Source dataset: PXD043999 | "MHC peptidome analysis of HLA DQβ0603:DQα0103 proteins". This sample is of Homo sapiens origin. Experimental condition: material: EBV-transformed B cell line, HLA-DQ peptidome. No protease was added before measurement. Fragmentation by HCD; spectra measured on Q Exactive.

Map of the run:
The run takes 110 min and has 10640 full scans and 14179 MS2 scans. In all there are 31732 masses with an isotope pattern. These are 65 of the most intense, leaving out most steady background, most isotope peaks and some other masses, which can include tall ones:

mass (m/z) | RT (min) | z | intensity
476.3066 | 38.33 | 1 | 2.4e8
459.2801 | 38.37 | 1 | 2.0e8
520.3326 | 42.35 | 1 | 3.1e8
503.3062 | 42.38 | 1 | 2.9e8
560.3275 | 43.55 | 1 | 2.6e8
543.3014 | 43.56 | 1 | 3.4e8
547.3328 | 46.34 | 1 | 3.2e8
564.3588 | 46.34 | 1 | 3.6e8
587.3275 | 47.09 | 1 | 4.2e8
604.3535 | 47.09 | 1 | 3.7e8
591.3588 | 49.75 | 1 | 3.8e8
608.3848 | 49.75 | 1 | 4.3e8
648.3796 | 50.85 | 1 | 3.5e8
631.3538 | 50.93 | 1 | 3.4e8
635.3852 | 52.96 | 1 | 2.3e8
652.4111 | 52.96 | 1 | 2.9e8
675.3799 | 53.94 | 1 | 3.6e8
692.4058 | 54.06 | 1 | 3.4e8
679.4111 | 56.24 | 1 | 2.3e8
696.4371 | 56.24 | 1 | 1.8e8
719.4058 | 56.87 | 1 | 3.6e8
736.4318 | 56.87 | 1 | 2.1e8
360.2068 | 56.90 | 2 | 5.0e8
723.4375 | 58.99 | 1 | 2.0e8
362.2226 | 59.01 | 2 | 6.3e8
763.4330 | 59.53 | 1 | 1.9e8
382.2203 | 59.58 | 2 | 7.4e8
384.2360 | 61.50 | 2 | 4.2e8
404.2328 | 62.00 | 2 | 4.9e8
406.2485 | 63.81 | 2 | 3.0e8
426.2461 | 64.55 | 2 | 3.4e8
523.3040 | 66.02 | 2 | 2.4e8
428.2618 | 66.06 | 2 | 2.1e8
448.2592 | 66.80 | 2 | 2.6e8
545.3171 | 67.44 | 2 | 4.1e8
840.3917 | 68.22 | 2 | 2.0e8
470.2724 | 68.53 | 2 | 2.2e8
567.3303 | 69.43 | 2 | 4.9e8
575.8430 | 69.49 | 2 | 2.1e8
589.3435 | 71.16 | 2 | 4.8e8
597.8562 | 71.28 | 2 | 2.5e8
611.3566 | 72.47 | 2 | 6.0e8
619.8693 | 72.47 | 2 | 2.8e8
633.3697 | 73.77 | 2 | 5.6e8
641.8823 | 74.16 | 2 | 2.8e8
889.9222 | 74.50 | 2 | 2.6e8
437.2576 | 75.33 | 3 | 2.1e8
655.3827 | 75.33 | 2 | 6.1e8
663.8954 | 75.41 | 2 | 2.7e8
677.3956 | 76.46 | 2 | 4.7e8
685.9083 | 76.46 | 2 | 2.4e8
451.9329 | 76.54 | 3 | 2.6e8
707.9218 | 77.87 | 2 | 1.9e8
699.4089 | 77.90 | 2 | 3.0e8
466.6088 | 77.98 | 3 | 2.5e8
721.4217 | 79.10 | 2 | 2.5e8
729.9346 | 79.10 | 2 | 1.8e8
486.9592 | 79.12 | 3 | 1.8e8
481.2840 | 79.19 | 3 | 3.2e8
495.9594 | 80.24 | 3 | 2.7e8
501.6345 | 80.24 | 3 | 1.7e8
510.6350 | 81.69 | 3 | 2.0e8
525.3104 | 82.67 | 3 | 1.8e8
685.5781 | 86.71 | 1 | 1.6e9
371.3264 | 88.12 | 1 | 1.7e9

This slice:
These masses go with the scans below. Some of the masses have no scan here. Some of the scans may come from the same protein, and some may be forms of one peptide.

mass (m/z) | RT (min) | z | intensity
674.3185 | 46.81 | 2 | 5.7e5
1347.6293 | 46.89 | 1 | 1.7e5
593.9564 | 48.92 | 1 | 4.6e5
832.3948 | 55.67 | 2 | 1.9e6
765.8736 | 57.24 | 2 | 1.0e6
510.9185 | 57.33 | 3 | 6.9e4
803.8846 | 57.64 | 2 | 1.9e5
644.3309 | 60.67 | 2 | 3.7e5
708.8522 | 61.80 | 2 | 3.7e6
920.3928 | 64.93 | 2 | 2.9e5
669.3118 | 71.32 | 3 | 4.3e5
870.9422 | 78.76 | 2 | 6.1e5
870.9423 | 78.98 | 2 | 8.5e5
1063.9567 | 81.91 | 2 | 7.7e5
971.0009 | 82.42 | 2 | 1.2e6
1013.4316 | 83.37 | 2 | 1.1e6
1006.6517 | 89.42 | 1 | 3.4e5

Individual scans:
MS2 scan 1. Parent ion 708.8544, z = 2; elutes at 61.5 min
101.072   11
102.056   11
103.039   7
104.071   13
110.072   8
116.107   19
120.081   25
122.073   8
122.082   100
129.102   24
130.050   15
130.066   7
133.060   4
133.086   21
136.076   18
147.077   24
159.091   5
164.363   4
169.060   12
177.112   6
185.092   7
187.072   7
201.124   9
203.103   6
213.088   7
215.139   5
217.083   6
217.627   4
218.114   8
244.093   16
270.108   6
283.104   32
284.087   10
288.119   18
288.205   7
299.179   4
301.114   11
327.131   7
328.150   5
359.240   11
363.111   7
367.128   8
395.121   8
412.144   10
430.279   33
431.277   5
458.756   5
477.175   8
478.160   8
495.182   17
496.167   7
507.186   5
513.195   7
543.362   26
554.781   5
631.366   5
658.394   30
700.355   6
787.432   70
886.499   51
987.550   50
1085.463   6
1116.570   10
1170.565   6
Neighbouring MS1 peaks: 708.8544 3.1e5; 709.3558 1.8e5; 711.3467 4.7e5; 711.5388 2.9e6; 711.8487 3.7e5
Best candidate: EGNETVEDIAARL (0.99)
Protein: Sodium/potassium-transporting ATPase subunit alpha-1 (ATP1A1, P05023) (or a close relative)
Fragment matches: {"102.06": "a1", "169.06": "b2-H2O", "187.07": "b2", "201.12": "int(TV)", "244.09": "int(NE)", "283.10": "b3-H2O", "284.09": "b3-NH3", "288.21": "y2", "301.11": "b3", "359.24": "y3", "412.14": "b4-H2O", "430.28": "y4", "513.20": "b5-H2O", "543.36": "y5", "658.39": "y6", "787.43": "y7", "886.50": "y8", "987.55": "y9"}

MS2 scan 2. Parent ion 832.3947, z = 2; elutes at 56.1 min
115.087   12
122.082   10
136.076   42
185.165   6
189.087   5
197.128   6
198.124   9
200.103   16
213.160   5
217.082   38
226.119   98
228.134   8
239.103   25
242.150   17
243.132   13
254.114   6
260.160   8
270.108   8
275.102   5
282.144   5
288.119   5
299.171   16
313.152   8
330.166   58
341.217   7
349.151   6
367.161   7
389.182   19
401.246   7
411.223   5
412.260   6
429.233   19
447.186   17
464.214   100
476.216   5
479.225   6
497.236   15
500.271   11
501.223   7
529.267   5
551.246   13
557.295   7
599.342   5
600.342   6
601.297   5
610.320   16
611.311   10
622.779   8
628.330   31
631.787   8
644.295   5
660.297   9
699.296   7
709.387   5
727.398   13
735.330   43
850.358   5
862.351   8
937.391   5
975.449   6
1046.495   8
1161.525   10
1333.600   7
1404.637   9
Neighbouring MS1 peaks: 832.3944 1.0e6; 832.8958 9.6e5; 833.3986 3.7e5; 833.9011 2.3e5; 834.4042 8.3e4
Best candidate: SELVQAVSDPSSPQYG (0.99)
Protein: Tripeptidyl-peptidase 1 (TPP1, O14773)
Fragment matches: {"136.08": "imm Y", "185.17": "int(LV-CO)", "189.09": "a2", "198.12": "int(PQ-CO)", "200.10": "int(QA)", "213.16": "int(LV)", "217.08": "b2", "226.12": "int(PQ)", "228.13": "int(VQ)", "239.10": "y2", "243.13": "int(EL)", "299.17": "int(VQA)", "313.15": "int(SPQ)", "330.17": "b3", "341.22": "int(LVQ)", "349.15": "y3-H2O", "367.16": "y3", "389.18": "int(PQY)", "411.22": "b4-H2O", "429.23": "b4", "447.19": "y4-NH3", "464.21": "y4", "476.22": "int(SPQY)", "497.24": "int(PSSPQ)", "551.25": "y5", "557.30": "b5", "610.32": "b6-H2O", "628.33": "b6", "660.30": "int(PSSPQY)", "709.39": "b7-H2O", "727.40": "b7", "735.33": "y7", "850.36": "y8", "937.39": "y9"}

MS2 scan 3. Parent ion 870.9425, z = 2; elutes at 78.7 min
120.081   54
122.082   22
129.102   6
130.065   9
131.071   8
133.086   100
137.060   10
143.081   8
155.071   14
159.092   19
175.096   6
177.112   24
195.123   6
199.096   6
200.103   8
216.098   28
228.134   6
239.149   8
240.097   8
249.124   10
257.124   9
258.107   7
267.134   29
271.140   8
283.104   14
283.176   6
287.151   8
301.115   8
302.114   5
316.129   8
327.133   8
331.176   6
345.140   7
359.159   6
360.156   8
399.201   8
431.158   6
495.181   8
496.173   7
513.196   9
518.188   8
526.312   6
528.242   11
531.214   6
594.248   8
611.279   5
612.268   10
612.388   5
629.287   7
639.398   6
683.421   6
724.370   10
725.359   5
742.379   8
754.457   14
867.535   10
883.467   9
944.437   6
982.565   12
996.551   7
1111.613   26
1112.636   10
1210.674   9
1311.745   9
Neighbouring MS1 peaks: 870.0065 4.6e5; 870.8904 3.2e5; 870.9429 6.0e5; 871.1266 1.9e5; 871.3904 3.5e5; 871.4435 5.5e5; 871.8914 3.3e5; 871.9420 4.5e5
Against scan 1, the neutral mass is about 324.18 Da heavier. The peaks in common include scan 1's b3. Moved by the same mass: that scan's y2 to 612.39 (y5 here), y3 to 683.42 (y6 here), y4 to 754.46 (y7 here), y5 to 867.54 (y8 here), y6 to 982.57 (y9 here).
Best candidate: EGNETVEDIAARLNIP (0.99)
Protein: Sodium/potassium-transporting ATPase subunit alpha-1 (ATP1A1, P05023) (or a close relative)
Fragment matches: {"283.10": "b3-H2O", "301.12": "b3", "513.20": "b5-H2O", "531.21": "b5", "612.27": "b6-H2O", "612.39": "y5", "683.42": "y6", "754.46": "y7", "867.54": "y8", "982.57": "y9", "1111.61": "y10", "1210.67": "y11", "1311.75": "y12"}

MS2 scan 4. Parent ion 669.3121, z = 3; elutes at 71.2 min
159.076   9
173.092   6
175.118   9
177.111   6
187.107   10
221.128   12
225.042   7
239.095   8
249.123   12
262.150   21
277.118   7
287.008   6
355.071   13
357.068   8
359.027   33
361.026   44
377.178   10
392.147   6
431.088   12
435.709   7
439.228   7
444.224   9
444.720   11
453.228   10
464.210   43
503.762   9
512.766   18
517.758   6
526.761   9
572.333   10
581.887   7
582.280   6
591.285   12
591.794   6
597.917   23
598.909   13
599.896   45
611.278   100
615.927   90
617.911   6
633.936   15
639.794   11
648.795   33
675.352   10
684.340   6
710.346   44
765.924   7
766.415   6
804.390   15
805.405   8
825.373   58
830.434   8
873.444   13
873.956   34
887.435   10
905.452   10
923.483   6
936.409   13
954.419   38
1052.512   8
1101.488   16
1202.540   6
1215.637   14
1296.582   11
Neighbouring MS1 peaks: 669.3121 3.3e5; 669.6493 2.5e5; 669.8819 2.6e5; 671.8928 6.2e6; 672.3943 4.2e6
Best candidate: DKRFQETFEDVFSDRS (0.99)
Protein: Tartrate-resistant acid phosphatase type 5 (ACP5, P13686)
Fragment matches: {"221.13": "int(TF-CO)", "249.12": "int(TF)", "262.15": "y2", "277.12": "int(FE)", "377.18": "y3", "392.15": "int(FED)", "444.22": "b7-H2O^2+", "444.72": "b7-NH3^2+", "453.23": "b7^2+", "464.21": "y4", "517.76": "b8-H2O^2+", "526.76": "b8^2+", "582.28": "b9-H2O^2+", "591.29": "b9^2+", "611.28": "y5", "639.79": "b10-H2O^2+", "648.80": "b10^2+", "675.35": "b5", "710.35": "y6", "804.39": "b6", "825.37": "y7", "887.44": "b7-H2O", "905.45": "b7", "936.41": "y8-H2O", "954.42": "y8", "1052.51": "b8", "1101.49": "y9", "1202.54": "y10", "1296.58": "b10"}

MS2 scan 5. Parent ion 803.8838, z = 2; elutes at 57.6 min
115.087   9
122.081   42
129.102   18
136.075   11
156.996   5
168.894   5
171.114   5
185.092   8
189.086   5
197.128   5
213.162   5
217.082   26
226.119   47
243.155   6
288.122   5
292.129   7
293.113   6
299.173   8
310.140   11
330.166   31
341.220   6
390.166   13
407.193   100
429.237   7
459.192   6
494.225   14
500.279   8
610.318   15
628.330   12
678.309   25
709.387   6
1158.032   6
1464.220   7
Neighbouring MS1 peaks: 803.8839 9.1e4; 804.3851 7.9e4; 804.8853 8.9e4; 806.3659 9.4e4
Relative to scan 2, the neutral mass is about 57.02 Da lighter. The peaks in common include scan 2's b2, b3, b4 and b6. Shifted by that mass: scan 2's y3 to 310.14 (y2 here), y4 to 407.19 (y3 here), y5 to 494.23 (y4 here), y7 to 678.31 (y6 here).
Best candidate: SELVQAVSDPSSPQY (0.99)
Protein: Tripeptidyl-peptidase 1 (TPP1, O14773)
Fragment matches: {"136.08": "imm Y", "171.11": "int(AV)", "185.09": "int(PS)", "189.09": "a2", "217.08": "b2", "226.12": "int(PQ)", "292.13": "y2-H2O", "293.11": "y2-NH3", "299.17": "int(VQA)", "310.14": "y2", "330.17": "b3", "341.22": "int(LVQ)", "390.17": "y3-NH3", "407.19": "y3", "429.24": "b4", "494.23": "y4", "610.32": "b6-H2O", "628.33": "b6", "678.31": "y6", "709.39": "b7-H2O"}

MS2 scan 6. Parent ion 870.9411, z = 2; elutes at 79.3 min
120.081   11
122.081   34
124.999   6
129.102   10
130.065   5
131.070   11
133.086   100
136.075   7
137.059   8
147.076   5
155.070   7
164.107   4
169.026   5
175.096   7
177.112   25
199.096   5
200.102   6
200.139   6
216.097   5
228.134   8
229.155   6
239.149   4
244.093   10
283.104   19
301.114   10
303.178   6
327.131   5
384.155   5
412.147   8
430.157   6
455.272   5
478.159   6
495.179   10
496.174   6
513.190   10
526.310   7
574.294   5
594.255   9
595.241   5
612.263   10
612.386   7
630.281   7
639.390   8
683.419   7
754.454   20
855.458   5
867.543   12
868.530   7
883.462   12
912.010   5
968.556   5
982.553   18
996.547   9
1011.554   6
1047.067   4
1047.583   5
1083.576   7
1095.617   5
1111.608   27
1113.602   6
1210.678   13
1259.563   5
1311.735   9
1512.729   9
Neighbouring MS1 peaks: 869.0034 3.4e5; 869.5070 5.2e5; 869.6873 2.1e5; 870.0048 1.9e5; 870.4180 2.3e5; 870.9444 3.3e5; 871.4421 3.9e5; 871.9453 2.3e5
The same precursor as scan 3. The peaks in common include that scan's y5, y6, y7, y8, y9, y10, y11 and y12.
Best candidate: EGNETVEDIAARLNIP (0.99)
Protein: Sodium/potassium-transporting ATPase subunit alpha-1 (ATP1A1, P05023) (or a close relative)
Fragment matches: {"229.16": "y2", "283.10": "b3-H2O", "301.11": "b3", "412.15": "b4-H2O", "430.16": "b4", "455.27": "int(ARLN)", "513.19": "b5-H2O", "612.26": "b6-H2O", "612.39": "y5", "630.28": "b6", "683.42": "y6", "754.45": "y7", "867.54": "y8", "982.55": "y9", "1111.61": "y10", "1210.68": "y11", "1311.74": "y12", "1512.73": "b14"}

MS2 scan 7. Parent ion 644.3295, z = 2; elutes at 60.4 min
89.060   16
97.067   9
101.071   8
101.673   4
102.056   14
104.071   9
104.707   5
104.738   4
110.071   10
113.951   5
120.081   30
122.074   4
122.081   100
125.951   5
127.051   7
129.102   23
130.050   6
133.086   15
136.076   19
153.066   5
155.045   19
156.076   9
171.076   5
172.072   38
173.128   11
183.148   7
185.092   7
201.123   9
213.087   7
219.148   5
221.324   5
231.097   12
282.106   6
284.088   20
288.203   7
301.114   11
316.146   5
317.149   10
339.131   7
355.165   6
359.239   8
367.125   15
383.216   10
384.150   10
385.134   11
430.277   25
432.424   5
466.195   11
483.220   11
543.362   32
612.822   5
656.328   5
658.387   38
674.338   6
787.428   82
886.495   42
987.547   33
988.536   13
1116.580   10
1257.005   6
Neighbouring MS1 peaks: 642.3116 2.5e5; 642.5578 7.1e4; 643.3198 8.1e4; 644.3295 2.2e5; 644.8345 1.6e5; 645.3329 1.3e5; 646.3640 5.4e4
Against scan 1, this peptide measures about 129.05 Da lighter. Recurring here: scan 1's y2, y3, y4, y5, y6, y7, y8 and y9.
Best candidate: GNETVEDIAARL (0.99)
Protein: Sodium/potassium-transporting ATPase subunit alpha-1 (ATP1A1, P05023) (or a close relative)
Fragment matches: {"102.06": "imm E", "155.05": "b2-NH3", "172.07": "b2", "173.13": "int(TV-CO)", "201.12": "int(TV)", "213.09": "int(ET-H2O)", "231.10": "int(ET)", "284.09": "b3-NH3", "288.20": "y2", "301.11": "b3", "359.24": "y3", "384.15": "b4-H2O", "385.13": "b4-NH3", "430.28": "y4", "483.22": "b5-H2O", "543.36": "y5", "658.39": "y6", "787.43": "y7", "886.50": "y8", "987.55": "y9", "1116.58": "y10"}

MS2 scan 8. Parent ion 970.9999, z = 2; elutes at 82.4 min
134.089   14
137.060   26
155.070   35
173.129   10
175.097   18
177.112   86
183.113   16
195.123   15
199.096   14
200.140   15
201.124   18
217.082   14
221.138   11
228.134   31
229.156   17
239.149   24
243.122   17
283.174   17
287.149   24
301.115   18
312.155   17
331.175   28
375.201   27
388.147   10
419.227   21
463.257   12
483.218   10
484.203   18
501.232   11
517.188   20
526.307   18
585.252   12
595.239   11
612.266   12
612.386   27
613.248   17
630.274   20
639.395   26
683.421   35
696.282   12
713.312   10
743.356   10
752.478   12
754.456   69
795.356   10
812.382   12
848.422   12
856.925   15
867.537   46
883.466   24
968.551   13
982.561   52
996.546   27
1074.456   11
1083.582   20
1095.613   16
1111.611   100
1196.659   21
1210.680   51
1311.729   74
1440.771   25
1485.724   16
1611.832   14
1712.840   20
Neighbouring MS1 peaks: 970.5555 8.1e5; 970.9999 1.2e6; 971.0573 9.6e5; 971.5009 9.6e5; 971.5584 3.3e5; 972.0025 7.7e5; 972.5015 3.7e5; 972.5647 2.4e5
Compared with scan 3, the neutral mass is about 200.11 Da heavier. Recurring here: that scan's y5, y6, y7, y8, y9, y10, y11 and y12. Moved by the same mass: that scan's b3 to 501.23 (b5 here).
Best candidate: ISEGNETVEDIAARLNIP (0.99)
Protein: Sodium/potassium-transporting ATPase subunit alpha-1 (ATP1A1, P05023) (or a close relative)
Fragment matches: {"173.13": "a2", "183.11": "b2-H2O", "200.14": "int(LN-CO)", "201.12": "b2", "217.08": "int(SE)", "228.13": "int(LN)", "229.16": "y2", "301.12": "int(EGN)", "312.16": "b3-H2O", "388.15": "int(SEGN)", "483.22": "b5-H2O", "484.20": "b5-NH3", "501.23": "b5", "612.27": "b6-H2O", "612.39": "y5", "613.25": "b6-NH3", "630.27": "b6", "683.42": "y6", "713.31": "b7-H2O", "743.36": "b14^2+", "754.46": "y7", "812.38": "b8-H2O", "848.42": "b16-NH3^2+", "856.93": "b16^2+", "867.54": "y8", "982.56": "y9", "1074.46": "b10", "1111.61": "y10", "1210.68": "y11", "1311.73": "y12", "1440.77": "y13", "1485.72": "b14", "1611.83": "y15", "1712.84": "b16"}

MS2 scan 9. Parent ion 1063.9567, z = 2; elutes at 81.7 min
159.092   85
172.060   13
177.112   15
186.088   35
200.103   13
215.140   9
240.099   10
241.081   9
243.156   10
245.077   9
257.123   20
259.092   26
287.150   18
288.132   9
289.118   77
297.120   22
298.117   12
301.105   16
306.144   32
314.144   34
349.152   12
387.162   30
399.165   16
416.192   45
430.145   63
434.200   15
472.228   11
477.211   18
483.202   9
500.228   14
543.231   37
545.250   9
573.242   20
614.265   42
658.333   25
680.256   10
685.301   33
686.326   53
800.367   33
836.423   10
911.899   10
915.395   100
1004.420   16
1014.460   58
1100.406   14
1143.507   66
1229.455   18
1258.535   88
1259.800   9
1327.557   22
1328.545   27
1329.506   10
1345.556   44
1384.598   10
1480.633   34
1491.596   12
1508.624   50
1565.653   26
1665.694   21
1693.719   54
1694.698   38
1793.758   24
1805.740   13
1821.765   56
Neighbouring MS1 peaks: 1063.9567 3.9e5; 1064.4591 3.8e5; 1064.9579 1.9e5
Best candidate: DDRWINDVEDSYGQQWT (0.99)
Protein: Sodium/potassium-transporting ATPase subunit alpha-1 (ATP1A1, P05023)
Fragment matches: {"159.09": "imm W", "186.09": "int(GQ)", "245.08": "int(ED)", "257.12": "int(QQ)", "288.13": "y2-H2O", "306.14": "y2", "314.14": "int(GQQ)", "349.15": "int(YGQ)", "387.16": "b3", "416.19": "y3-H2O", "434.20": "y3", "477.21": "int(YGQQ)", "500.23": "int(GQQW)", "545.25": "a4", "573.24": "b4", "658.33": "a5", "686.33": "b5", "800.37": "b6", "915.40": "b7", "1004.42": "b16^2+", "1014.46": "b8", "1143.51": "b9", "1258.54": "b10", "1327.56": "y11", "1328.55": "b11-NH3", "1345.56": "b11", "1480.63": "a12", "1491.60": "b12-NH3", "1508.62": "b12", "1565.65": "b13", "1693.72": "b14", "1821.77": "b15"}

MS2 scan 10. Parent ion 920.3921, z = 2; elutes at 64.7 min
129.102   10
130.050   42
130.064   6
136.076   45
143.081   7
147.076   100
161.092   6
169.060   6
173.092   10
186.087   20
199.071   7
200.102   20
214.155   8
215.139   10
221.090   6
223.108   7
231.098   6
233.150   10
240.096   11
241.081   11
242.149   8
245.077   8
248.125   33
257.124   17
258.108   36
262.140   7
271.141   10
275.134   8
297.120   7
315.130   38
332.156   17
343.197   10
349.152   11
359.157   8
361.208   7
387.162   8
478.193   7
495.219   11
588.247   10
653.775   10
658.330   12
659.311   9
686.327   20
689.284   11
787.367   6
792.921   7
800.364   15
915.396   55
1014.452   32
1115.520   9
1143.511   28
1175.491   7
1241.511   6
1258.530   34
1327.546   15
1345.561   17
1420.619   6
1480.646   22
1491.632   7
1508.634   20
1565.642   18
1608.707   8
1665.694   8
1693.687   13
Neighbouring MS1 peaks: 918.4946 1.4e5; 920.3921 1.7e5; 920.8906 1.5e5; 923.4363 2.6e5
Against scan 9, the neutral mass is about 287.13 Da lighter. Recurring here: that scan's b7, b8, b9, b10, b11, b12, b13 and b14. Moved by the same mass: that scan's y3 to 147.08 (y1 here).
Best candidate: DDRWINDVEDSYGQQ (0.99)
Protein: Sodium/potassium-transporting ATPase subunit alpha-1 (ATP1A1, P05023)
Fragment matches: {"130.05": "y1-NH3", "136.08": "imm Y", "147.08": "y1", "186.09": "int(GQ)", "221.09": "int(YG)", "245.08": "int(ED)", "257.12": "y2-H2O", "258.11": "y2-NH3", "275.13": "y2", "315.13": "y3-NH3", "332.16": "y3", "349.15": "int(YGQ)", "387.16": "b3", "478.19": "y4-NH3", "495.22": "y4", "658.33": "a5", "686.33": "b5", "800.36": "b6", "915.40": "b7", "1014.45": "b8", "1143.51": "b9", "1241.51": "b10-NH3", "1258.53": "b10", "1327.55": "b11-H2O", "1345.56": "b11", "1508.63": "b12", "1565.64": "b13", "1693.69": "b14"}

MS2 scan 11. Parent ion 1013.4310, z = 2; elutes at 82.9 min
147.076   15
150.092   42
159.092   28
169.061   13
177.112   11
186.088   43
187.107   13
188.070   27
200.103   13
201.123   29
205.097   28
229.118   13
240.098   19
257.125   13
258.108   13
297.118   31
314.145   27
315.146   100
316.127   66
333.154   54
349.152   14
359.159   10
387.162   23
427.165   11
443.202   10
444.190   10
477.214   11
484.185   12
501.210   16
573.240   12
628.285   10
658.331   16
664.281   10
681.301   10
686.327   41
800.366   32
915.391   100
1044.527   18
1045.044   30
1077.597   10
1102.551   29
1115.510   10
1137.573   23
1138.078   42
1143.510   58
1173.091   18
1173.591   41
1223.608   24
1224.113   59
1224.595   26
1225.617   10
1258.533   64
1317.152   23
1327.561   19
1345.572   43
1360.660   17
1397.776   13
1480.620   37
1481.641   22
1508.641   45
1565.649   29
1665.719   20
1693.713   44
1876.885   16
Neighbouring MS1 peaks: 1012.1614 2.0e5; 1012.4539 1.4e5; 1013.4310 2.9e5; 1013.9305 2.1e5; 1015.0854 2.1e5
Against scan 9, this peptide measures about 101.05 Da lighter. Shared peaks include that scan's b6, b7, b9, b10, b11, b12, b13 and b14. Moved by the same mass: scan 9's y2 to 205.10 (y1 here), y3 to 333.15 (y2 here).
Best candidate: DDRWINDVEDSYGQQW (0.99)
Protein: Sodium/potassium-transporting ATPase subunit alpha-1 (ATP1A1, P05023)
Fragment matches: {"159.09": "imm W", "186.09": "int(GQ)", "201.12": "int(VE-CO)", "205.10": "y1", "229.12": "int(VE)", "257.13": "int(QQ)", "314.15": "int(GQQ)", "315.15": "y2-H2O", "316.13": "y2-NH3", "333.15": "y2", "349.15": "int(YGQ)", "387.16": "b3", "443.20": "y3-H2O", "444.19": "y3-NH3", "501.21": "y4-NH3", "573.24": "b4", "658.33": "a5", "664.28": "y5-NH3", "681.30": "y5", "686.33": "b5", "800.37": "b6", "915.39": "b7", "1115.51": "a9", "1143.51": "b9", "1258.53": "b10", "1327.56": "b11-H2O", "1345.57": "b11", "1508.64": "b12", "1565.65": "b13", "1665.72": "a14", "1693.71": "b14"}

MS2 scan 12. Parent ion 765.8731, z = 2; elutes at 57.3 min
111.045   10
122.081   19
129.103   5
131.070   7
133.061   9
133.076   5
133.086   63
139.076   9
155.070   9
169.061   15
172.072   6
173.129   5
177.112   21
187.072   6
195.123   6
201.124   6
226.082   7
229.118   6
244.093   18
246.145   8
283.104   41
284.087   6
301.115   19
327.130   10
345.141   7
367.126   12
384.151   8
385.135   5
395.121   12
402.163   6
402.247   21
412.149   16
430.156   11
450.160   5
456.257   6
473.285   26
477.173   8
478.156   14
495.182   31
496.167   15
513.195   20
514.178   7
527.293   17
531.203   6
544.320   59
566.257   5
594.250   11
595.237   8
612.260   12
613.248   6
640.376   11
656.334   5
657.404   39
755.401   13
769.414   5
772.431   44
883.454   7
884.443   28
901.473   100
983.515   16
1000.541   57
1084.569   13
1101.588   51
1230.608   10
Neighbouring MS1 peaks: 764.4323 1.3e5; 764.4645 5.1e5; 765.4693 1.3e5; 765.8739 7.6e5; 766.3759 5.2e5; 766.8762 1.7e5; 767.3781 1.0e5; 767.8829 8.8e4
Against scan 1, this peptide measures about 114.04 Da heavier. Recurring here: scan 1's b2 and b3. Shifted by that mass: scan 1's y2 to 402.25 (y3 here), y3 to 473.29 (y4 here), y4 to 544.32 (y5 here), y5 to 657.40 (y6 here), y6 to 772.43 (y7 here).
Best candidate: EGNETVEDIAARLN (0.99)
Protein: Sodium/potassium-transporting ATPase subunit alpha-1 (ATP1A1, P05023) (or a close relative)
Fragment matches: {"133.06": "y1", "169.06": "b2-H2O", "172.07": "int(GN)", "173.13": "int(TV-CO)", "187.07": "b2", "201.12": "int(TV)", "226.08": "int(NE-H2O)", "229.12": "y2-NH3", "244.09": "int(NE)", "246.15": "y2", "283.10": "b3-H2O", "284.09": "b3-NH3", "301.12": "b3", "327.13": "int(NET-H2O)", "345.14": "int(NET)", "402.16": "a4", "402.25": "y3", "412.15": "b4-H2O", "430.16": "b4", "456.26": "y4-NH3", "473.29": "y4", "513.20": "b5-H2O", "514.18": "b5-NH3", "527.29": "y5-NH3", "531.20": "b5", "544.32": "y5", "612.26": "b6-H2O", "613.25": "b6-NH3", "640.38": "y6-NH3", "657.40": "y6", "755.40": "y7-NH3", "772.43": "y7", "883.45": "y8-H2O", "884.44": "y8-NH3", "901.47": "y8", "983.52": "y9-NH3", "1000.54": "y9", "1084.57": "y10-NH3", "1101.59": "y10"}

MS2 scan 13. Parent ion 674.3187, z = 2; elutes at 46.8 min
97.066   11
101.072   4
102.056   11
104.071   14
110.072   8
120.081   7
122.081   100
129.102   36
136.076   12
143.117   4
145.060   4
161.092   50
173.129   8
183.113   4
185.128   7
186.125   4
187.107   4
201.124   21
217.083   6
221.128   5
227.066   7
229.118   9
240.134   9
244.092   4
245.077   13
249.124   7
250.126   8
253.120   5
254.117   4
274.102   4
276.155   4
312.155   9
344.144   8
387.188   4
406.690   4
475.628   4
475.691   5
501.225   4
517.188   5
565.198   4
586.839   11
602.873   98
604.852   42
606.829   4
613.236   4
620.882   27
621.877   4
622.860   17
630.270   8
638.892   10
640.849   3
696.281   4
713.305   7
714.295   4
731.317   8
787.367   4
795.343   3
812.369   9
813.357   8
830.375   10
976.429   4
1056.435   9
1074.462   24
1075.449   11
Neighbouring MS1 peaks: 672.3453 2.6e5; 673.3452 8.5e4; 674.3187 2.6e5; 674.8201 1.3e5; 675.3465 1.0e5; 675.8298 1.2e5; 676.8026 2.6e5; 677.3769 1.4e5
Against scan 8, the neutral mass is about 593.36 Da lighter. Shared peaks include that scan's b2, b5, b6 and b10. Moved by the same mass: that scan's y7 to 161.09 (y2 here).
Best candidate: ISEGNETVEDIAA (0.99)
Protein: Sodium/potassium-transporting ATPase subunit alpha-1 (ATP1A1, P05023) (or a close relative)
Fragment matches: {"102.06": "imm E", "161.09": "y2", "173.13": "a2", "183.11": "b2-H2O", "201.12": "b2", "274.10": "int(SEG)", "312.16": "b3-H2O", "344.14": "int(VED)", "387.19": "b4", "501.23": "b5", "613.24": "b6-NH3", "630.27": "b6", "713.31": "b7-H2O", "714.30": "b7-NH3", "731.32": "b7", "812.37": "b8-H2O", "813.36": "b8-NH3", "830.38": "b8", "1056.44": "b10-H2O", "1074.46": "b10"}

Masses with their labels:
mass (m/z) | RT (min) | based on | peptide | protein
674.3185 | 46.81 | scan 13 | ISEGNETVEDIAA | ATP1A1 (or a close relative)
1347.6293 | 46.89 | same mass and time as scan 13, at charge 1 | ISEGNETVEDIAA | ATP1A1 (or a close relative)
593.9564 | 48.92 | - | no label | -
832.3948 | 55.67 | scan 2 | SELVQAVSDPSSPQYG | TPP1
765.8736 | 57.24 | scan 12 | EGNETVEDIAARLN | ATP1A1 (or a close relative)
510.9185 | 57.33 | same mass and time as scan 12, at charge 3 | EGNETVEDIAARLN | ATP1A1 (or a close relative)
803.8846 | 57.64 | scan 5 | SELVQAVSDPSSPQY | TPP1
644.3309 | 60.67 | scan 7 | GNETVEDIAARL | ATP1A1 (or a close relative)
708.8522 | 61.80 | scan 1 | EGNETVEDIAARL | ATP1A1 (or a close relative)
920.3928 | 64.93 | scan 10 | DDRWINDVEDSYGQQ | ATP1A1
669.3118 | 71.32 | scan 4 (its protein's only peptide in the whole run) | DKRFQETFEDVFSDRS | ACP5 (rests on one peptide)
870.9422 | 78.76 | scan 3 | EGNETVEDIAARLNIP | ATP1A1 (or a close relative)
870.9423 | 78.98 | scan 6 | EGNETVEDIAARLNIP | ATP1A1 (or a close relative)
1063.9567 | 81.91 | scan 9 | DDRWINDVEDSYGQQWT | ATP1A1
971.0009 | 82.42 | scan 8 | ISEGNETVEDIAARLNIP | ATP1A1 (or a close relative)
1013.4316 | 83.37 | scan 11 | DDRWINDVEDSYGQQW | ATP1A1
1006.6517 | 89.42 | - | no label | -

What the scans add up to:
- Scans 1, 3, 6, 7, 8, 9, 10, 11, 12 and 13: 9 peptides of Sodium/potassium-transporting ATPase subunit alpha-1 (ATP1A1, P05023). These scans cover residues 634-651 and 891-907 of its 1023 residues. 6 of the peptides could also come from a close relative.
- Scans 2 and 5: 2 peptides of Tripeptidyl-peptidase 1 (TPP1, O14773). These scans cover residues 62-77 of its 563 residues.